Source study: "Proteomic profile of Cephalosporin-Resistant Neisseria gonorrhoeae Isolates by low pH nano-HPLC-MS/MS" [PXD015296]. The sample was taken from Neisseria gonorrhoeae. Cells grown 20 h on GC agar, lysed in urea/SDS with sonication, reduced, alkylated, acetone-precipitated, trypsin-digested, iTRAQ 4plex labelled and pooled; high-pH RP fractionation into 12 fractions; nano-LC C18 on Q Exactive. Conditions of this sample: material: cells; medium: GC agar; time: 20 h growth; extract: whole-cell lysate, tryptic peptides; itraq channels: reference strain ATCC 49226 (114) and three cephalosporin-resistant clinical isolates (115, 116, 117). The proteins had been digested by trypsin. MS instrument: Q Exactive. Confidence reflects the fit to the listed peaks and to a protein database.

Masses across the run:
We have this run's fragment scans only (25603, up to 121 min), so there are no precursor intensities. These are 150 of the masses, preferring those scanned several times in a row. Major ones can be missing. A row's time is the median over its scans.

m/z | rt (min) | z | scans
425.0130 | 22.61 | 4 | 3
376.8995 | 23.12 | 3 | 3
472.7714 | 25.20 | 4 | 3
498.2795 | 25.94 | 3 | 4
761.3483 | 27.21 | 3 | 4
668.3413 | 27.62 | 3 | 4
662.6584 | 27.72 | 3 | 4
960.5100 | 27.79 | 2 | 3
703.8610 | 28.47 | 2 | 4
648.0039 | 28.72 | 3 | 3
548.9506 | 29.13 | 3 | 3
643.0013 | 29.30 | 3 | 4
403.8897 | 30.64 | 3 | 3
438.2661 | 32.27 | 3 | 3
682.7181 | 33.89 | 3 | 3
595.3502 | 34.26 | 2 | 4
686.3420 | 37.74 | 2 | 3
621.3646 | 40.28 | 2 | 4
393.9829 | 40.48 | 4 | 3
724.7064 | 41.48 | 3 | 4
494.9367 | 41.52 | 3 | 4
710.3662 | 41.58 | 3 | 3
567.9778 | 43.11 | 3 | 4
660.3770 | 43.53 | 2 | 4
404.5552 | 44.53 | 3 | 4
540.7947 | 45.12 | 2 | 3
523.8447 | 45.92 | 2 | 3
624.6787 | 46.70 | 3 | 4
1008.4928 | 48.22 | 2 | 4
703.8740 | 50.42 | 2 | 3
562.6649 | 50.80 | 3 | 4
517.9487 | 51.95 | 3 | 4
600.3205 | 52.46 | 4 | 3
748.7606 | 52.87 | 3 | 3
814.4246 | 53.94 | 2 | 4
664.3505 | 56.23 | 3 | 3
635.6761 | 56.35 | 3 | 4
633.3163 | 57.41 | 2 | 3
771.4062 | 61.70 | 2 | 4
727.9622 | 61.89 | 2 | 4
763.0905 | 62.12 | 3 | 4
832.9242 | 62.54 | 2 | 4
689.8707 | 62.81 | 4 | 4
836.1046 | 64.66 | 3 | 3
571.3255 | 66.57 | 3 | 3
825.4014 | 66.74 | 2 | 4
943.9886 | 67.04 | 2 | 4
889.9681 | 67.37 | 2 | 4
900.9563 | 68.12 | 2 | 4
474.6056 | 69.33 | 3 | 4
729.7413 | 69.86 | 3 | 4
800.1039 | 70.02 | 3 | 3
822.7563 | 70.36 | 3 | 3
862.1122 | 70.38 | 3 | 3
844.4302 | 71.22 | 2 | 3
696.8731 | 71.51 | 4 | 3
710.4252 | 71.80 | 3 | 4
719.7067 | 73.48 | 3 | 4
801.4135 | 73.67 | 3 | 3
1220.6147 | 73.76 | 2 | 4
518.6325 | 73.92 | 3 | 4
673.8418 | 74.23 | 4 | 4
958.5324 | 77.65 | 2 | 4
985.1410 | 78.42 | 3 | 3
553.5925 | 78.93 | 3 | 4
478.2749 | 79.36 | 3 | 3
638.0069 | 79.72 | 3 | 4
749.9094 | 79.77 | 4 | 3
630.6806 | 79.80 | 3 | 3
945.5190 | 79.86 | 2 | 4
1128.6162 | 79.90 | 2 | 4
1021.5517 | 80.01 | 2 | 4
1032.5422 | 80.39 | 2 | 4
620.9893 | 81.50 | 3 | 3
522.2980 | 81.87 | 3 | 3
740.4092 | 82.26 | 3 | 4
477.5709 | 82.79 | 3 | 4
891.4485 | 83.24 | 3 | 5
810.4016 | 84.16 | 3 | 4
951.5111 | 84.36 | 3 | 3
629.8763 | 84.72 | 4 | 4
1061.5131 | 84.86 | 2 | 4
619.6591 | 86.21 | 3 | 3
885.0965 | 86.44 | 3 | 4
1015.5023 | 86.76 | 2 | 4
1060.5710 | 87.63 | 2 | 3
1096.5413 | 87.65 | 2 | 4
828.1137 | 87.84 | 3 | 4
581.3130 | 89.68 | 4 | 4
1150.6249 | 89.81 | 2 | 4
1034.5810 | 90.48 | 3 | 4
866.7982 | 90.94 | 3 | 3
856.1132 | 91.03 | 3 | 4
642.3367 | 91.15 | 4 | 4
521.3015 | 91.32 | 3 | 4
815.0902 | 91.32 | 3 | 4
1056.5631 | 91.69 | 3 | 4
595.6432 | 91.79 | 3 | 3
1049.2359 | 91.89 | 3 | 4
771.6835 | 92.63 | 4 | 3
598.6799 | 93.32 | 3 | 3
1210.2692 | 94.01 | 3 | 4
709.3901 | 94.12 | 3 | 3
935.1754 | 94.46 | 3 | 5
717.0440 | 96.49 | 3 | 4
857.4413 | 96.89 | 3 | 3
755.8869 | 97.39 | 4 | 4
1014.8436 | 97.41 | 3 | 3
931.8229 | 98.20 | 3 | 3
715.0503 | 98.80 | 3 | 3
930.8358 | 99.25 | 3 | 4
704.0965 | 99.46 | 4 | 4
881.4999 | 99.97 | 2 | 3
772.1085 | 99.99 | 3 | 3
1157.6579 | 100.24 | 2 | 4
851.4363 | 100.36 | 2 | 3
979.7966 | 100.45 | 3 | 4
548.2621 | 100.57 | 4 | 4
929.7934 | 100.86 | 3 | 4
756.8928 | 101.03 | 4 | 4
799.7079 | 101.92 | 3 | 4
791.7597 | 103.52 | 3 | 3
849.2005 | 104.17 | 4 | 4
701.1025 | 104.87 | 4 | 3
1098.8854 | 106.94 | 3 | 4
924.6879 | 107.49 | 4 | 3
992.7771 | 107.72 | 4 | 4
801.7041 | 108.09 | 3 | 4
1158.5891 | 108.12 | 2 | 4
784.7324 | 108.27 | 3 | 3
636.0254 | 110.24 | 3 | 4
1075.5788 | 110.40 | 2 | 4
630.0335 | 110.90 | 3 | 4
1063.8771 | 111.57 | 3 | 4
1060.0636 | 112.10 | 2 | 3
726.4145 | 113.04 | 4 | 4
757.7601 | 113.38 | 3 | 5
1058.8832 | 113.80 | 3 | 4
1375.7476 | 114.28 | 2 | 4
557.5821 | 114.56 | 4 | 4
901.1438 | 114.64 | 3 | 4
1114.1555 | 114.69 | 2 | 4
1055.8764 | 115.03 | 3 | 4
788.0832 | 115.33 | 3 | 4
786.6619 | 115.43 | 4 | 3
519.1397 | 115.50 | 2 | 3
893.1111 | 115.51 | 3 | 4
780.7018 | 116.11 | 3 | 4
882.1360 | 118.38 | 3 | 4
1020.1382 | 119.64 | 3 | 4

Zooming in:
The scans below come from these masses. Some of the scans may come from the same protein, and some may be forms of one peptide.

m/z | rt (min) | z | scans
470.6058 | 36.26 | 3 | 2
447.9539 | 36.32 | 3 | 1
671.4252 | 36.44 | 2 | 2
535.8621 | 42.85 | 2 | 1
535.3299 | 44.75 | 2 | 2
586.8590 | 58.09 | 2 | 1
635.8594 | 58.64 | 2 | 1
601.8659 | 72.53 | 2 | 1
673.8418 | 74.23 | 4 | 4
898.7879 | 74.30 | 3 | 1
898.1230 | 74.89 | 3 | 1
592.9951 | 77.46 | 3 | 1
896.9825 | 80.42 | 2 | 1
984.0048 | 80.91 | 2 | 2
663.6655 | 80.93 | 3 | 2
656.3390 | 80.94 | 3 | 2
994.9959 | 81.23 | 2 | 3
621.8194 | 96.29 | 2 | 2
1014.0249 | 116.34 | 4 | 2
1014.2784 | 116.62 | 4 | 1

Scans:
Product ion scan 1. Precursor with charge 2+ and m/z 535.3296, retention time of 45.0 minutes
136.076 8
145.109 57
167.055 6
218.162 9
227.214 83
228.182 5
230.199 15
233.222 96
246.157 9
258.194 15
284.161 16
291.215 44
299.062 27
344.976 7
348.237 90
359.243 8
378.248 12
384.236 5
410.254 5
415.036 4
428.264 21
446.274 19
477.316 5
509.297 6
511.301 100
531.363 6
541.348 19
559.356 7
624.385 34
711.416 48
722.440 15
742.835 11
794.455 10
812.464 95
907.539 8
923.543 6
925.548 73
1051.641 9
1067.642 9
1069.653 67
Explained peaks: 136.076 Imm-Y, 145.109 intact tag, 230.199 a1, 258.194 b1, 291.215 y1, 348.237 y2, 359.243 b2, 428.264 b3-H2O, 446.274 b3, 511.301 y3, 531.363 a4, 541.348 b4-H2O, 559.356 b4, 624.385 y4, 711.416 y5, 794.455 y6-H2O, 812.464 y6, 1069.653 precursor
Sequences that fit:
1. (itraq4)-ITSLYGK(itraq4) [99%]

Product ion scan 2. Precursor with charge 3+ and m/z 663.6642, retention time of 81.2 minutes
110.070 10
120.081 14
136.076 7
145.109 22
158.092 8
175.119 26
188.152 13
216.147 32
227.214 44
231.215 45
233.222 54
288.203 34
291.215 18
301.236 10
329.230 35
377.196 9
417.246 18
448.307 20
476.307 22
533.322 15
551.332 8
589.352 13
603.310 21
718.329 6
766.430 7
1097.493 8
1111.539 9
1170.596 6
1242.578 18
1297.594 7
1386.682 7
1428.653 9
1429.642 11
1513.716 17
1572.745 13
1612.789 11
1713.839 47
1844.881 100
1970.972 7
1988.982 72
Explained peaks: 120.081 Imm-F, 145.109 intact tag, 158.092 y1-NH3, 175.119 y1, 288.203 y2, 377.196 b2, 417.246 y3, 589.352 b4, 603.310 y5, 1386.682 b12, 1513.716 y14, 1572.745 b14, 1612.789 y15, 1713.839 y16, 1988.982 precursor
Sequences that fit:
1. (itraq4)-MTVLFTGVNAADADEIR, carrying a sodium ion in place of a proton (+21.982 Da) at an undetermined site [90%]

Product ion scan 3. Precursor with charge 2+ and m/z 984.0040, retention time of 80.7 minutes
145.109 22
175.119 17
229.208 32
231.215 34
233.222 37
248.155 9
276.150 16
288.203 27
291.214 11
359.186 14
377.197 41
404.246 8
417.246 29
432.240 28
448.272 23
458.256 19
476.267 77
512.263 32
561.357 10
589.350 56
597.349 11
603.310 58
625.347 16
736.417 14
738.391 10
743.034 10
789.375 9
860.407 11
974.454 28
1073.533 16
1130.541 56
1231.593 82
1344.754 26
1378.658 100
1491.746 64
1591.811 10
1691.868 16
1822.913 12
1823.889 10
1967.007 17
Against scan 2, this peptide measures about 21.98 Da lighter. The peaks in common include that scan's b2, b4, y1, y2, y3 and y5. Shifted by that mass: scan 2's y14 to 1491.746, y16 to 1691.868.
Explained peaks: 145.109 intact tag, 175.119 y1, 248.155 a1, 276.150 b1, 288.203 y2, 359.186 b2-H2O, 377.197 b2, 417.246 y3, 448.272 a3, 458.256 b3-H2O, 476.267 b3, 561.357 a4, 589.350 b4, 603.310 y5, 736.417 b5, 789.375 y7, 860.407 y8, 974.454 y9, 1130.541 y11, 1231.593 y12, 1378.658 y13, 1491.746 y14, 1691.868 y16, 1967.007 precursor
Sequences that fit:
1. (itraq4)-MTVLFTGVNAADADEIR [99%]

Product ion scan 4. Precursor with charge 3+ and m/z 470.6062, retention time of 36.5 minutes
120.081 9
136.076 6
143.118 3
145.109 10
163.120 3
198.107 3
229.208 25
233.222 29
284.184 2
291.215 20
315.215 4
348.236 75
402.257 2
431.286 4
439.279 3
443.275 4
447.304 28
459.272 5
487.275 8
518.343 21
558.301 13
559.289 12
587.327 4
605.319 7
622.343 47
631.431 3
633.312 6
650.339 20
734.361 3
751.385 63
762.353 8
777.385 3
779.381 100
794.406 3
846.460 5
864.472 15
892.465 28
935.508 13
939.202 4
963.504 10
Explained peaks: 136.076 Imm-Y, 145.109 intact tag, 291.215 y1, 348.236 y2, 402.257 a2, 447.304 y3, 487.275 b3, 518.343 y4, 622.343 a4, 631.431 y5, 633.312 b4-NH3, 650.339 b4, 751.385 a5, 762.353 b5-NH3, 779.381 b5, 864.472 a6, 892.465 b6, 935.508 a7, 963.504 b7
Sequences that fit:
1. (itraq4)-REGYELAVGK(itraq4) [99%]

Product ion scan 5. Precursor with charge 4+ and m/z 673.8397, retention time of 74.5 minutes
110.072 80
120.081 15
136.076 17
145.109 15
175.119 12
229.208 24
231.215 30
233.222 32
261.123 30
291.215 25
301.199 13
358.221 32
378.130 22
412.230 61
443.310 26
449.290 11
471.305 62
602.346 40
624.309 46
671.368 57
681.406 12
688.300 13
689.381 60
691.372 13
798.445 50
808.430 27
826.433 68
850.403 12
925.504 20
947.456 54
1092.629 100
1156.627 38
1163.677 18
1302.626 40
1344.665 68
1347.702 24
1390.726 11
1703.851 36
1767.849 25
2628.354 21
Explained peaks: 110.072 Imm-H, 120.081 Imm-F, 136.076 Imm-Y, 145.109 intact tag, 175.119 y1, 301.199 b2, 358.221 b3, 378.130 int. FDD, 412.230 y4-CH4SO, 443.310 a4, 471.305 b4, 602.346 b5, 624.309 y6-CH4SO, 671.368 b6-H2O, 681.406 int. PVK(itraq4)PD, 689.381 b6, 798.445 a7, 808.430 b7-H2O, 826.433 b7, 925.504 b8, 1092.629 y9-CH4SO, 1156.627 y9, 1302.626 b11, 1390.726 y11, 1703.851 y14-CH4SO, 1767.849 y14
Sequences that fit:
1. (itraq4)-GVGLMSHVFDDYAPVK(itraq4)PDM(ox)PGR [98%]

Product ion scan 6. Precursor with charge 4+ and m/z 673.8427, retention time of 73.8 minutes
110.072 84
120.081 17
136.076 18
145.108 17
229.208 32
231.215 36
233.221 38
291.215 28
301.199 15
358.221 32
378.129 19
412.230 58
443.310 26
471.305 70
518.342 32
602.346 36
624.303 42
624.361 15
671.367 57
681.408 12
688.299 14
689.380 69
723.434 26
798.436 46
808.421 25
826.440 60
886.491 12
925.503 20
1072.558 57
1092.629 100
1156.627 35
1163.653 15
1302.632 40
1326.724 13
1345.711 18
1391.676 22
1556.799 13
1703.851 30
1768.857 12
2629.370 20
Same precursor as scan 5. The peaks in common include scan 5's b3, b4, b5, b6, b7, b8, b11 and y9.
Explained peaks: 110.072 Imm-H, 120.081 Imm-F, 136.076 Imm-Y, 145.108 intact tag, 301.199 b2, 358.221 b3, 378.129 int. FDD, 412.230 y4-CH4SO, 443.310 a4, 471.305 b4, 602.346 b5, 671.367 b6-H2O, 681.408 int. PVK(itraq4)PD, 689.380 b6, 798.436 a7, 808.421 b7-H2O, 826.440 b7, 925.503 b8, 1092.629 y9-CH4SO, 1156.627 y9, 1302.632 b11, 1326.724 y11-CH4SO, 1703.851 y14-CH4SO
Sequences that fit:
1. (itraq4)-GVGLMSHVFDDYAPVK(itraq4)PDM(ox)PGR [98%]

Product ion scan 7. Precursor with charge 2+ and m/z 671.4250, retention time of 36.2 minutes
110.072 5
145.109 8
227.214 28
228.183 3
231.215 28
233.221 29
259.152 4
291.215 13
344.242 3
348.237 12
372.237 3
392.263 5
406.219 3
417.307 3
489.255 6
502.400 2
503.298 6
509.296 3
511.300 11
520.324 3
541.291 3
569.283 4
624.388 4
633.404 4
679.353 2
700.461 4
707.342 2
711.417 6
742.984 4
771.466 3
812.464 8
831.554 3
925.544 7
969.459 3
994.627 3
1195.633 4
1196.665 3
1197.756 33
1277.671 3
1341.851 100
Compared with scan 1, this peptide measures about 272.19 Da heavier. The peaks in common include that scan's y1, y2, y3, y4, y5 and y6. Shifted by that mass: that scan's b4 to 831.554 (b5 here).
Explained peaks: 145.109 intact tag, 291.215 y1, 348.237 y2, 417.307 b1, 502.400 a2, 511.300 y3, 624.388 y4, 700.461 b4-H2O, 711.417 y5, 812.464 y6, 831.554 b5, 925.544 y7, 994.627 b6, 1341.851 precursor
Sequences that fit:
1. (itraq4)-K(itraq4)ITSLYGK(itraq4) [99%]

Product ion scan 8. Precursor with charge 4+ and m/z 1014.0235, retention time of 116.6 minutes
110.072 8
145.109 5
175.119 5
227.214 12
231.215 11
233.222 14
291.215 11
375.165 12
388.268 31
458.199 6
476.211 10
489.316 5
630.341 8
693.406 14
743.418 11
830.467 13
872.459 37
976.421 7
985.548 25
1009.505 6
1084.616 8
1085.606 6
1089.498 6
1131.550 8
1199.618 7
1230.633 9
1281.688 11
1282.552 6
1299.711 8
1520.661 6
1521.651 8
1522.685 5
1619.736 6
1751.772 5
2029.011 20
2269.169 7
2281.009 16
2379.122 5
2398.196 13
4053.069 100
Explained peaks: 110.072 Imm-H, 145.109 intact tag, 291.215 y1, 375.165 b2, 388.268 y2, 458.199 b3-H2O, 476.211 b3, 489.316 y3, 693.406 y5, 830.467 y6, 976.421 b8, 1089.498 b9, 1131.550 y9, 1199.618 b21++, 1230.633 y10, 2269.169 b20, 2398.196 b21, 4053.069 precursor
Sequences that fit:
1. (itraq4)-DDTPGSC(cam)VLVTQEGSRPLLVEIQALVDDAHGFTPK(itraq4) [90%]
Likely also present: (itraq4)-QQTQLELVNTLEQVGVTC(cam)IMVTHDQEEAMTMATR (4+), giving 175.119 y1, 743.418 b5, 872.459 b6, 985.548 b7, 1084.616 b8, 1299.711 b10, 2281.009 y20

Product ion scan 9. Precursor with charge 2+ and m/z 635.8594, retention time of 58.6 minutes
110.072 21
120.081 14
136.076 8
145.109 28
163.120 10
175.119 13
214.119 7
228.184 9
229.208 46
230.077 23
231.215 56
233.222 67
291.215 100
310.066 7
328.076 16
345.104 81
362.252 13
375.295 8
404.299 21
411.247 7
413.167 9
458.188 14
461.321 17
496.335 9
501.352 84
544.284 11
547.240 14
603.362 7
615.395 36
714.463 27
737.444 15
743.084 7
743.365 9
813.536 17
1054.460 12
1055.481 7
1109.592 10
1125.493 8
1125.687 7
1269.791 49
Explained peaks: 145.109 intact tag, 214.119 int. VN, 230.077 b2, 291.215 y1, 328.076 b3-NH3, 345.104 b3, 404.299 y2, 458.188 b4, 501.352 y3, 615.395 y4, 714.463 y5, 813.536 y6
Sequences that fit:
1. DNDLVVNPLK(itraq4) [99%]

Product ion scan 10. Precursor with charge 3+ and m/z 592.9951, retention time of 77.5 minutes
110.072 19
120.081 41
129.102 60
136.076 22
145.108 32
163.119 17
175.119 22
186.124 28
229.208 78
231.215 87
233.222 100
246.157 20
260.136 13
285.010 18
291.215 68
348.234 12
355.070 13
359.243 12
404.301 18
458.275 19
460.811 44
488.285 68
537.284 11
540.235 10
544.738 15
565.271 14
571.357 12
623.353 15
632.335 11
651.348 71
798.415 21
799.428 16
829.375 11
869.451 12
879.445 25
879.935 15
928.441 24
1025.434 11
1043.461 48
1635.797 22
Explained peaks: 145.108 intact tag, 175.119 y1, 246.157 b1, 359.243 y3, 488.285 y4
Sequences that fit:
1. (itraq4)-TALGILSAMTADELAR [90%]

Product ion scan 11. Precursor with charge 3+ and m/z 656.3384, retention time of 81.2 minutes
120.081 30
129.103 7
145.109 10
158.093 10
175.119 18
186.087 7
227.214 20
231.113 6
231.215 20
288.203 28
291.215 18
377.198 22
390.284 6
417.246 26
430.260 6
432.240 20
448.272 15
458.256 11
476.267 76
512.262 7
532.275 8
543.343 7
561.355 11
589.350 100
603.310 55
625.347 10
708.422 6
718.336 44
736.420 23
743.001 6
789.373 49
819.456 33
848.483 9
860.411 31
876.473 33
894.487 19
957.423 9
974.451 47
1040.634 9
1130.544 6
The same neutral mass as scan 3, in a different charge state. The peaks in common include scan 3's y1, y2, y3, y5, y7, y8, y9 and y11.
Explained peaks: 120.081 Imm-F, 145.109 intact tag, 158.093 y1-NH3, 175.119 y1, 186.087 int. NA, 288.203 y2, 377.198 b2, 417.246 y3, 448.272 a3, 458.256 b3-H2O, 476.267 b3, 532.275 y4, 561.355 a4, 589.350 b4, 603.310 y5, 708.422 a5, 718.336 y6, 736.420 b5, 789.373 y7, 819.456 b6-H2O, 860.411 y8, 876.473 b7-H2O, 894.487 b7, 957.423 y9-NH3, 974.451 y9, 1130.544 y11
Sequences that fit:
1. (itraq4)-MTVLFTGVNAADADEIR [99%]

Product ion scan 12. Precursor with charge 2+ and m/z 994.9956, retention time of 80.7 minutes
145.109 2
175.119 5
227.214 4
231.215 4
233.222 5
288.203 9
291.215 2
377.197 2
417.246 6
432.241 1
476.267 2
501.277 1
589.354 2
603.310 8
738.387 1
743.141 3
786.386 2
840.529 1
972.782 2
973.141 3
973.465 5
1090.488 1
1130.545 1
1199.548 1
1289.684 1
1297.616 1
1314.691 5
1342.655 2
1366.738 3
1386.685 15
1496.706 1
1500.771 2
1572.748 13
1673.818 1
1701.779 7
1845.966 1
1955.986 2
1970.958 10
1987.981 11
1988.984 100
Explained peaks: 145.109 intact tag, 175.119 y1, 288.203 y2, 377.197 b2, 417.246 y3, 476.267 b3, 589.354 b4, 603.310 y5, 1386.685 b12, 1496.706 y14-NH3, 1572.748 b14, 1701.779 b15, 1988.984 precursor
Sequences that fit:
1. (itraq4)-MTVLFTGVNAADADEIR + a sodium ion in place of a proton (+21.982 Da) (site open) [40%]

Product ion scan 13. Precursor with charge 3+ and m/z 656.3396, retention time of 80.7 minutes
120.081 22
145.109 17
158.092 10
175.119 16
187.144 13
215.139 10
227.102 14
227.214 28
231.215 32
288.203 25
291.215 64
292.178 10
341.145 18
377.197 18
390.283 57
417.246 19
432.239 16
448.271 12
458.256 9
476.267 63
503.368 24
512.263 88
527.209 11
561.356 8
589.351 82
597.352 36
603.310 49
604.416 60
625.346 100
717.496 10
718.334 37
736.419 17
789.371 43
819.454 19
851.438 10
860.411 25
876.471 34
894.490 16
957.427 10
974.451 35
Same neutral mass as scan 3, in a different charge state and at about the same time. Recurring here: scan 3's b5, y1, y2, y3, y5, y7, y8 and y9.
Explained peaks: 120.081 Imm-F, 145.109 intact tag, 158.092 y1-NH3, 175.119 y1, 288.203 y2, 377.197 b2, 417.246 y3, 448.271 a3, 458.256 b3-H2O, 476.267 b3, 561.356 a4, 589.351 b4, 603.310 y5, 718.334 y6, 736.419 b5, 789.371 y7, 819.454 b6-H2O, 860.411 y8, 876.471 b7-H2O, 894.490 b7, 957.427 y9-NH3, 974.451 y9
Sequences that fit:
1. (itraq4)-MTVLFTGVNAADADEIR [99%]
Likely also present: (itraq4)-FYGIPENADTITLVK(itraq4) (3+), giving 291.215 y1, 390.283 y2, 503.368 y3, 512.263 b3, 604.416 y4, 625.346 b4, 717.496 y5, 851.438 b6

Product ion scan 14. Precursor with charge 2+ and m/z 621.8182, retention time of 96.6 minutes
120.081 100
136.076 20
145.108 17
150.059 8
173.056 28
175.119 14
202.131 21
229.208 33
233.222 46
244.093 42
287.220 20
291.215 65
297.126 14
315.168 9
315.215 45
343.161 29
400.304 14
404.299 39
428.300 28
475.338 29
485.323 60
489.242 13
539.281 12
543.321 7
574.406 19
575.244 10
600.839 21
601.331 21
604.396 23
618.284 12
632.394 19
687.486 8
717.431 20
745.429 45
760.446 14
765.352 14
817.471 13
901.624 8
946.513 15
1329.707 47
Explained peaks: 120.081 Imm-F, 145.108 intact tag, 150.059 y1, 202.131 b1, 287.220 a2, 297.126 y2, 315.215 b2, 400.304 a3, 428.300 b3, 485.323 b4, 604.396 a5, 632.394 b5, 760.446 b6, 817.471 b7, 946.513 b8
Sequences that fit:
1. (itraq4)-GLIGFQGEFM [99%]

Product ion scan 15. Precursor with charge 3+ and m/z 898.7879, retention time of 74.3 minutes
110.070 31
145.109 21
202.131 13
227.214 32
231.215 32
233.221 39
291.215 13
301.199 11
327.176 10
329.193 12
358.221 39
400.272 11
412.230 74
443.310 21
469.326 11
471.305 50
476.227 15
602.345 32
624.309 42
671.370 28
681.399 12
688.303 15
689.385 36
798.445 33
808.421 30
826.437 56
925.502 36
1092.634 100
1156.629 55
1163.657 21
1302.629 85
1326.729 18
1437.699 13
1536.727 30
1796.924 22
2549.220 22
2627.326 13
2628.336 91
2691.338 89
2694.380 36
Explained peaks: 110.070 Imm-H, 145.109 intact tag, 202.131 b1, 301.199 b2, 329.193 y3, 358.221 b3, 412.230 y4-CH4SO, 443.310 a4, 469.326 int. PVK(itraq4), 471.305 b4, 476.227 y4, 602.345 b5, 624.309 y6-CH4SO, 671.370 b6-H2O, 688.303 y6, 798.445 a7, 808.421 b7-H2O, 826.437 b7, 925.502 b8, 1092.634 y9-CH4SO, 1156.629 y9, 1302.629 b11, 1326.729 y11-CH4SO, 1536.727 b13
Sequences that fit:
1. (itraq4)-GVGLMSHVFDDYAPVK(itraq4)PDM(ox)PGR isolated at M+2 [99%]

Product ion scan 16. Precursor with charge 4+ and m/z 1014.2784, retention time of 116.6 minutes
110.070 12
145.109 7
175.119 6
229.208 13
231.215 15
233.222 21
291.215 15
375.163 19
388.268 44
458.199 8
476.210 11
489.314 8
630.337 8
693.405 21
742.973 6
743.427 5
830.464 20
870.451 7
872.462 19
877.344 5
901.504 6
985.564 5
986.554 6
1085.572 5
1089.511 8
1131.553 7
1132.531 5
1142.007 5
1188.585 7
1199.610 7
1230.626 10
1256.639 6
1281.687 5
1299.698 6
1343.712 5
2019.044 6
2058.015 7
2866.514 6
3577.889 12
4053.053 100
Explained peaks: 110.070 Imm-H, 145.109 intact tag, 291.215 y1, 375.163 b2, 388.268 y2, 458.199 b3-H2O, 476.210 b3, 489.314 y3, 693.405 y5, 830.464 y6, 877.344 b7, 901.504 y7, 1089.511 b9, 1131.553 y9, 1188.585 b10, 1199.610 b21++, 1230.626 y10, 1343.712 y11, 3577.889 y32
Sequences that fit:
1. (itraq4)-DDTPGSC(cam)VLVTQEGSRPLLVEIQALVDDAHGFTPK(itraq4) isolated at M+1 [85%]

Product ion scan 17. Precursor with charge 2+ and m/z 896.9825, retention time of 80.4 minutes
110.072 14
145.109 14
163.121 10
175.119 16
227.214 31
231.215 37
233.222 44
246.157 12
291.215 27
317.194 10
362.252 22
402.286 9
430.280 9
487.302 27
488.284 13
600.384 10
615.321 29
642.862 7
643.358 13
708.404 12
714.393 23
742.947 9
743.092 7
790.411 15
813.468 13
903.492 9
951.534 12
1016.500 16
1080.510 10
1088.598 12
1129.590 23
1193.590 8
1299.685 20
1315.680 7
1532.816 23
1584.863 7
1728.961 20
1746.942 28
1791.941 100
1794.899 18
Relative to scan 10, the neutral mass is about 15.99 Da heavier. Shared peaks include scan 10's b1, y1 and y4.
Explained peaks: 145.109 intact tag, 175.119 y1, 246.157 b1, 317.194 b2, 402.286 a3, 430.280 b3, 487.302 b4, 488.284 y4, 600.384 b5, 1016.500 y10-CH4SO, 1080.510 y10, 1129.590 y11-CH4SO, 1193.590 y11
Sequences that fit:
1. (itraq4)-TALGILSAM(ox)TADELAR [99%]

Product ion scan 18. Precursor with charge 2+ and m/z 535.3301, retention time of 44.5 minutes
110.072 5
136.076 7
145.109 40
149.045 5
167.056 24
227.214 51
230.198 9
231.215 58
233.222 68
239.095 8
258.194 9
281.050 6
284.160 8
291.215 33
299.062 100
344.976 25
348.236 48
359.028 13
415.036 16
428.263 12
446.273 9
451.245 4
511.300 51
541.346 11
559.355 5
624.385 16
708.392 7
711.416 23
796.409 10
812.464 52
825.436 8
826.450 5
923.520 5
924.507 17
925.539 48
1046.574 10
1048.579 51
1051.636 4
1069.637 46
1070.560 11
The same precursor as scan 1. Shared peaks include that scan's b3, b4, y1, y2, y3, y4, y5 and y6.
Explained peaks: 136.076 Imm-Y, 145.109 intact tag, 230.198 a1, 258.194 b1, 291.215 y1, 348.236 y2, 428.263 b3-H2O, 446.273 b3, 511.300 y3, 541.346 b4-H2O, 559.355 b4, 624.385 y4, 711.416 y5, 812.464 y6
Sequences that fit:
1. (itraq4)-ITSLYGK(itraq4) [99%]

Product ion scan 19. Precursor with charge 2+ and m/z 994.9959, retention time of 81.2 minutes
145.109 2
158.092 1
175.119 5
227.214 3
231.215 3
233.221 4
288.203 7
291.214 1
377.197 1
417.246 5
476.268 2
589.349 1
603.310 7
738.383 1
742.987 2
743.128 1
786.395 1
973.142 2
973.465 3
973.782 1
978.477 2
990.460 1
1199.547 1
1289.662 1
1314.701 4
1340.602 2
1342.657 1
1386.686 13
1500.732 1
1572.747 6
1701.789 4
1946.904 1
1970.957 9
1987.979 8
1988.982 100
Explained peaks: 145.109 intact tag, 158.092 y1-NH3, 175.119 y1, 288.203 y2, 377.197 b2, 417.246 y3, 476.268 b3, 589.349 b4, 603.310 y5, 1386.686 b12, 1572.747 b14, 1701.789 b15, 1988.982 precursor
Sequences that fit:
1. (itraq4)-MTVLFTGVNAADADEIR and a sodium ion in place of a proton (+21.982 Da), position not fixed by the fragments [40%]

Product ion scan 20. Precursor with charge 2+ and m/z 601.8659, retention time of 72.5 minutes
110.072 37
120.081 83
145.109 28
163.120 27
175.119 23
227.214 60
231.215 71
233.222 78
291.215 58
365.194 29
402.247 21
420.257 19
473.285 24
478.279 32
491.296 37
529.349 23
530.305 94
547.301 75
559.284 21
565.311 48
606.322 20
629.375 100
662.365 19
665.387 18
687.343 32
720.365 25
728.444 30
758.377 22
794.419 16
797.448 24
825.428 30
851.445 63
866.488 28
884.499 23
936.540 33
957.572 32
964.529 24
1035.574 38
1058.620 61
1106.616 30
Explained peaks: 145.109 intact tag, 175.119 y1, 420.257 y7-NH3++, 529.349 y4, 957.572 y8
Sequences that fit:
1. (itraq4)-TTLVDQLLR [90%]
Likely also present: (itraq4)-GYLSPYFINDAEK(itraq4) (3+), giving 291.215 y1, 365.194 b2, 478.279 b3, 491.296 y3, 565.311 b4, 606.322 y4, 662.365 b5, 720.365 y5, 825.428 b6

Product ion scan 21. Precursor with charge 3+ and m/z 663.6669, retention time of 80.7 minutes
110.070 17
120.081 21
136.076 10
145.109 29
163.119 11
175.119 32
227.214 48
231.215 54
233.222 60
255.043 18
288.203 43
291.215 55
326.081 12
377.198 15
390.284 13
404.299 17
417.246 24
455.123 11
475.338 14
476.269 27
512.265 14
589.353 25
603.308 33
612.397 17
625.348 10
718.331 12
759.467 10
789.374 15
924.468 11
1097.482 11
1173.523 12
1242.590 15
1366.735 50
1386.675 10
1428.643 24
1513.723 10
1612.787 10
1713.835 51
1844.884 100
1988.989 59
Same neutral mass and time as scan 2, whose b4, b12, y2, y3, y5, y14, y15 and y16 recur. So it is probably the same peptide, although on its own this scan gives no match.
Explained peaks: no ion series assigned
Sequences that fit: no peptide assigned

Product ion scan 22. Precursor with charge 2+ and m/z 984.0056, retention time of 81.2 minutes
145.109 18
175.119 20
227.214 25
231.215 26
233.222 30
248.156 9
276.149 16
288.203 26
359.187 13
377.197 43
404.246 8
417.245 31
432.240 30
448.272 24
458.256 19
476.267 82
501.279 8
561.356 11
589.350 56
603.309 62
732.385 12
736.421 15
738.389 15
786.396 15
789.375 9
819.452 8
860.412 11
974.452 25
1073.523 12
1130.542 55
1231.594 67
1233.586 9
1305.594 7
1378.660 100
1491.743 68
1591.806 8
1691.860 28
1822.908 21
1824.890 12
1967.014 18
The same neutral mass as scan 13, at another charge and at about the same time. Shared peaks include that scan's b5, y1, y2, y3, y5, y7, y8 and y9.
Explained peaks: 145.109 intact tag, 175.119 y1, 248.156 a1, 276.149 b1, 288.203 y2, 359.187 b2-H2O, 377.197 b2, 417.245 y3, 448.272 a3, 458.256 b3-H2O, 476.267 b3, 561.356 a4, 589.350 b4, 603.309 y5, 736.421 b5, 789.375 y7, 819.452 b6-H2O, 860.412 y8, 974.452 y9, 1073.523 y10, 1130.542 y11, 1231.594 y12, 1378.660 y13, 1491.743 y14, 1691.860 y16, 1967.014 precursor
Sequences that fit:
1. (itraq4)-MTVLFTGVNAADADEIR [99%]

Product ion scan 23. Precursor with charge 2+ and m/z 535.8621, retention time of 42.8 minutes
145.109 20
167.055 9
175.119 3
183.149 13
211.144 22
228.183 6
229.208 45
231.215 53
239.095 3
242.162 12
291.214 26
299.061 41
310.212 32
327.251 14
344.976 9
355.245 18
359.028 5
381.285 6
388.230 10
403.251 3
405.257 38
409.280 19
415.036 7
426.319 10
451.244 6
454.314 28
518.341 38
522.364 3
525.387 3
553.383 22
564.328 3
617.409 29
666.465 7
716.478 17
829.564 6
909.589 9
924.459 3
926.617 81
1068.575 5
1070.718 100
Explained peaks: 145.109 intact tag, 242.162 b1, 291.214 y1, 327.251 a2, 355.245 b2, 388.230 y2-NH3, 405.257 y2, 426.319 a3, 454.314 b3, 518.341 y3, 525.387 a4, 553.383 b4, 617.409 y4, 666.465 b5, 716.478 y5, 829.564 y6, 1070.718 precursor
Sequences that fit:
1. (itraq4)-PIVVINK(itraq4) [99%]

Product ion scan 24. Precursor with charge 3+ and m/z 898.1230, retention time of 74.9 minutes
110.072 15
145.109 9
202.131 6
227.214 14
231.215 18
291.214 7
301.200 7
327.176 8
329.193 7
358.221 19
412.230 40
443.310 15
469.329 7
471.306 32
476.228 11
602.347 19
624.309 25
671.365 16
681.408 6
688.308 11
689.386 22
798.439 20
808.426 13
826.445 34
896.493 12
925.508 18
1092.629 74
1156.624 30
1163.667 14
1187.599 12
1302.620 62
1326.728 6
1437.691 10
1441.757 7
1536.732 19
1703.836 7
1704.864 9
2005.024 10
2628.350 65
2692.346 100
The same neutral mass as scan 6, at another charge. The peaks in common include scan 6's b3, b4, b5, b6, b7, b8, b11 and y9.
Explained peaks: 110.072 Imm-H, 145.109 intact tag, 202.131 b1, 301.200 b2, 329.193 y3, 358.221 b3, 412.230 y4-CH4SO, 443.310 a4, 469.329 int. PVK(itraq4), 471.306 b4, 476.228 y4, 602.347 b5, 624.309 y6-CH4SO, 671.365 b6-H2O, 681.408 int. PVK(itraq4)PD, 688.308 y6, 689.386 b6, 798.439 a7, 808.426 b7-H2O, 826.445 b7, 925.508 b8, 1092.629 y9-CH4SO, 1156.624 y9, 1163.667 y10-CH4SO, 1187.599 b10, 1302.620 b11, 1326.728 y11-CH4SO, 1441.757 y12-CH4SO, 1536.732 b13, 2005.024 b16, 2692.346 precursor
Sequences that fit:
1. (itraq4)-GVGLMSHVFDDYAPVK(itraq4)PDM(ox)PGR [99%]

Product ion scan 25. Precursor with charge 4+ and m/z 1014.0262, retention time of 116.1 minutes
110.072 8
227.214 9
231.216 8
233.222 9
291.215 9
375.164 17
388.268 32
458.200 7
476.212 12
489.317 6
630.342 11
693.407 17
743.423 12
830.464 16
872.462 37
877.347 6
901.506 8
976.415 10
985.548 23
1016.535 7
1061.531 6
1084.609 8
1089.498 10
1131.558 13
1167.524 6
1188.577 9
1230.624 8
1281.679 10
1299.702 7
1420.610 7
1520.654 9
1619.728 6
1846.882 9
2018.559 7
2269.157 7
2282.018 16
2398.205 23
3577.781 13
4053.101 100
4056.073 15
The same precursor as scan 8. Recurring here: scan 8's b21, y1, y2, y3, y5, y6, y9 and y10.
Explained peaks: 110.072 Imm-H, 291.215 y1, 375.164 b2, 388.268 y2, 458.200 b3-H2O, 476.212 b3, 489.317 y3, 693.407 y5, 830.464 y6, 877.347 b7, 901.506 y7, 976.415 b8, 1016.535 y8, 1089.498 b9, 1131.558 y9, 1188.577 b10, 1230.624 y10, 1846.882 b16, 2269.157 b20, 2398.205 b21, 4053.101 precursor
Sequences that fit:
1. (itraq4)-DDTPGSC(cam)VLVTQEGSRPLLVEIQALVDDAHGFTPK(itraq4) [99%]
Likely also present: (itraq4)-QQTQLELVNTLEQVGVTC(cam)IMVTHDQEEAMTMATR (4+), giving 743.423 b5, 872.462 b6, 985.548 b7, 1084.609 b8, 1299.702 b10, 1520.654 y13, 1619.728 y14

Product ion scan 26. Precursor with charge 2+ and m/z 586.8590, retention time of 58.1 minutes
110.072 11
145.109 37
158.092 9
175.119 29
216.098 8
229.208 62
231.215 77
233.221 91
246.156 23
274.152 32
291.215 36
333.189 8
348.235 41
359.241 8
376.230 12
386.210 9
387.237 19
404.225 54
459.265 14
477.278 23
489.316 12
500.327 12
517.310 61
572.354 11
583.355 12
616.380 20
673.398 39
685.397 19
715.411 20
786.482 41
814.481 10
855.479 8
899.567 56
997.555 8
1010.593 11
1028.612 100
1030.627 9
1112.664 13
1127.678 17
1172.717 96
Explained peaks: 145.109 intact tag, 158.092 y1-NH3, 175.119 y1, 246.156 a1, 274.152 b1, 359.241 y3, 387.237 b2, 572.354 y5, 583.355 b4-H2O, 673.398 y6, 715.411 b5, 786.482 y7, 814.481 b6, 899.567 y8, 1172.717 precursor
Sequences that fit:
1. (itraq4)-ELLTNVALR [99%]

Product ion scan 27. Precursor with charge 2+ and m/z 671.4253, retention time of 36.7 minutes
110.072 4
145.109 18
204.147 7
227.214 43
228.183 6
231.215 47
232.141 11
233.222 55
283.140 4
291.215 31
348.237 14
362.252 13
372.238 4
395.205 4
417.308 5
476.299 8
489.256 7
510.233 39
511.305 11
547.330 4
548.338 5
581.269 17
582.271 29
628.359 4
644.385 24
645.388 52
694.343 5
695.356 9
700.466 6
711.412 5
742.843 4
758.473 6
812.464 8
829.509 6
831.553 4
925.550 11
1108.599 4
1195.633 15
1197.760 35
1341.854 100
Same precursor as scan 7. The peaks in common include that scan's b1, b5, y1, y2, y3, y5, y6 and y7.
Explained peaks: 145.109 intact tag, 291.215 y1, 348.237 y2, 417.308 b1, 511.305 y3, 700.466 b4-H2O, 711.412 y5, 812.464 y6, 831.553 b5, 925.550 y7, 1341.854 precursor
Sequences that fit:
1. (itraq4)-K(itraq4)ITSLYGK(itraq4) [90%]

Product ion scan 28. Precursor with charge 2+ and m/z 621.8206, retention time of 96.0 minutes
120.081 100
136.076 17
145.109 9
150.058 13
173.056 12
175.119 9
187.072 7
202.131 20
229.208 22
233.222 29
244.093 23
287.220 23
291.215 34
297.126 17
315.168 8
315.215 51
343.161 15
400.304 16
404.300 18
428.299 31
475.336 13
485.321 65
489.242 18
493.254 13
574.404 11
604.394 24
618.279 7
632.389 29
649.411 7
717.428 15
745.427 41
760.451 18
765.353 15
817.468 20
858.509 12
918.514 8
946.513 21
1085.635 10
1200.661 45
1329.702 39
Same precursor as scan 14. The peaks in common include that scan's b3, b4, b5, b6, b7, b8, y1 and y2.
Explained peaks: 120.081 Imm-F, 145.109 intact tag, 150.058 y1, 187.072 int. GE, 202.131 b1, 287.220 a2, 297.126 y2, 315.215 b2, 400.304 a3, 428.299 b3, 485.321 b4, 604.394 a5, 632.389 b5, 760.451 b6, 817.468 b7, 918.514 a8, 946.513 b8
Sequences that fit:
1. (itraq4)-GLIGFQGEFM [99%]

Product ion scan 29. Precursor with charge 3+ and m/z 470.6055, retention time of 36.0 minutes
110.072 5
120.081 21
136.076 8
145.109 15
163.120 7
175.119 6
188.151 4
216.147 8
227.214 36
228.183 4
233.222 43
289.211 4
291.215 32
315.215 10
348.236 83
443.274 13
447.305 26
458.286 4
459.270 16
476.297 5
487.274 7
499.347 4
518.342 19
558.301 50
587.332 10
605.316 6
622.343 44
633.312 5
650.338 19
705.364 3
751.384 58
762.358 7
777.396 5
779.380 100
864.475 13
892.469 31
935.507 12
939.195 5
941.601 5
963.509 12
The same precursor as scan 4. Recurring here: scan 4's b4, b5, b6, b7, y1, y2, y3 and y4.
Explained peaks: 136.076 Imm-Y, 145.109 intact tag, 291.215 y1, 348.236 y2, 447.305 y3, 487.274 b3, 518.342 y4, 622.343 a4, 633.312 b4-NH3, 650.338 b4, 751.384 a5, 762.358 b5-NH3, 779.380 b5, 864.475 a6, 892.469 b6, 935.507 a7, 963.509 b7
Sequences that fit:
1. (itraq4)-REGYELAVGK(itraq4) [99%]

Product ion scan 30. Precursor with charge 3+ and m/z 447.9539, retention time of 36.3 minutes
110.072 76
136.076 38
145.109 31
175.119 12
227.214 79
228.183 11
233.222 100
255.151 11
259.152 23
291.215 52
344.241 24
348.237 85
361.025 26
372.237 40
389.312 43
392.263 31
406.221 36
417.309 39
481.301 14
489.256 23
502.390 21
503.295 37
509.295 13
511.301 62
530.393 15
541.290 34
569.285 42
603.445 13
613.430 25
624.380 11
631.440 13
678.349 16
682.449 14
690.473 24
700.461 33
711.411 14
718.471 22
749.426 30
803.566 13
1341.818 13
Same neutral mass as scan 27, at another charge and at about the same time. Recurring here: that scan's b1, y1, y2, y3 and y5.
Explained peaks: 136.076 Imm-Y, 145.109 intact tag, 291.215 y1, 348.237 y2, 389.312 a1, 417.309 b1, 502.390 a2, 511.301 y3, 530.393 b2, 603.445 a3, 613.430 b3-H2O, 624.380 y4, 631.440 b3, 690.473 a4, 700.461 b4-H2O, 711.411 y5, 718.471 b4
Sequences that fit:
1. (itraq4)-K(itraq4)ITSLYGK(itraq4) [99%]

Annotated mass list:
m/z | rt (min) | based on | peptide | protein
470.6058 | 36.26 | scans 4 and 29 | (itraq4)-REGYELAVGK(itraq4) | typA
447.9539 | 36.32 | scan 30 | (itraq4)-K(itraq4)ITSLYGK(itraq4) | Periplasmic protein (A0AAQ1DW15)
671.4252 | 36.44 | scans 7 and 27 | (itraq4)-K(itraq4)ITSLYGK(itraq4) | Periplasmic protein (A0AAQ1DW15)
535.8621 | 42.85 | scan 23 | (itraq4)-PIVVINK(itraq4) | typA
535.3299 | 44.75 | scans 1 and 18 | (itraq4)-ITSLYGK(itraq4) | Periplasmic protein (A0AAQ1DW15)
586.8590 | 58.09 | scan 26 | (itraq4)-ELLTNVALR | typA
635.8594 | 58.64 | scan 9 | DNDLVVNPLK(itraq4) | typA
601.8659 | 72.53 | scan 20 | (itraq4)-TTLVDQLLR | typA
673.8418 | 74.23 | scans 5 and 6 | (itraq4)-GVGLMSHVFDDYAPVK(itraq4)PDM(ox)PGR | typA
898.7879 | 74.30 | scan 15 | (itraq4)-GVGLMSHVFDDYAPVK(itraq4)PDM(ox)PGR isolated at M+2 | typA
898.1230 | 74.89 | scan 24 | (itraq4)-GVGLMSHVFDDYAPVK(itraq4)PDM(ox)PGR | typA
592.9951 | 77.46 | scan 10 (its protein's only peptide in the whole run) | (itraq4)-TALGILSAMTADELAR | ruvA (rests on one peptide)
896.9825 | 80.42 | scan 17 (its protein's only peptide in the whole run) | (itraq4)-TALGILSAM(ox)TADELAR | ruvA (rests on one peptide)
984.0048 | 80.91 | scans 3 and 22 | (itraq4)-MTVLFTGVNAADADEIR | Periplasmic protein (A0AAQ1DW15)
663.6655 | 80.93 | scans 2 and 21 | (itraq4)-MTVLFTGVNAADADEIR and a sodium ion in place of a proton (+21.982 Da), position not fixed by the fragments | Periplasmic protein (A0AAQ1DW15)
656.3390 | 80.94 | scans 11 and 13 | (itraq4)-MTVLFTGVNAADADEIR | Periplasmic protein (A0AAQ1DW15)
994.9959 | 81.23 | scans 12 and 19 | (itraq4)-MTVLFTGVNAADADEIR plus a sodium ion in place of a proton (+21.982 Da), site not determined (only a guess) | Periplasmic protein (A0AAQ1DW15), if the peptide is right
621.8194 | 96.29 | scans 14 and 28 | (itraq4)-GLIGFQGEFM | typA
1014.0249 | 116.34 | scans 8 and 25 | (itraq4)-DDTPGSC(cam)VLVTQEGSRPLLVEIQALVDDAHGFTPK(itraq4) | radA
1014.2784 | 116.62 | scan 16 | (itraq4)-DDTPGSC(cam)VLVTQEGSRPLLVEIQALVDDAHGFTPK(itraq4) isolated at M+1 | radA

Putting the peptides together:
- Scans 1, 2, 3, 7, 11, 13, 18, 22, 27 and 30: 3 peptides of Periplasmic protein (E8M63_05530, A0AAQ1DW15). These scans cover residues 243-267 of its 274 residues. Scans 12 and 19 may belong here too.
- Scans 4, 5, 6, 9, 14, 15, 20, 23, 24, 26, 28 and 29: 7 peptides of Large ribosomal subunit assembly factor BipA (typA, A0AB74ECW8). These scans cover residues 18-26, 122-128, 337-345, 374-383, 446-455, 460-481 and 528-537 of its 603 residues.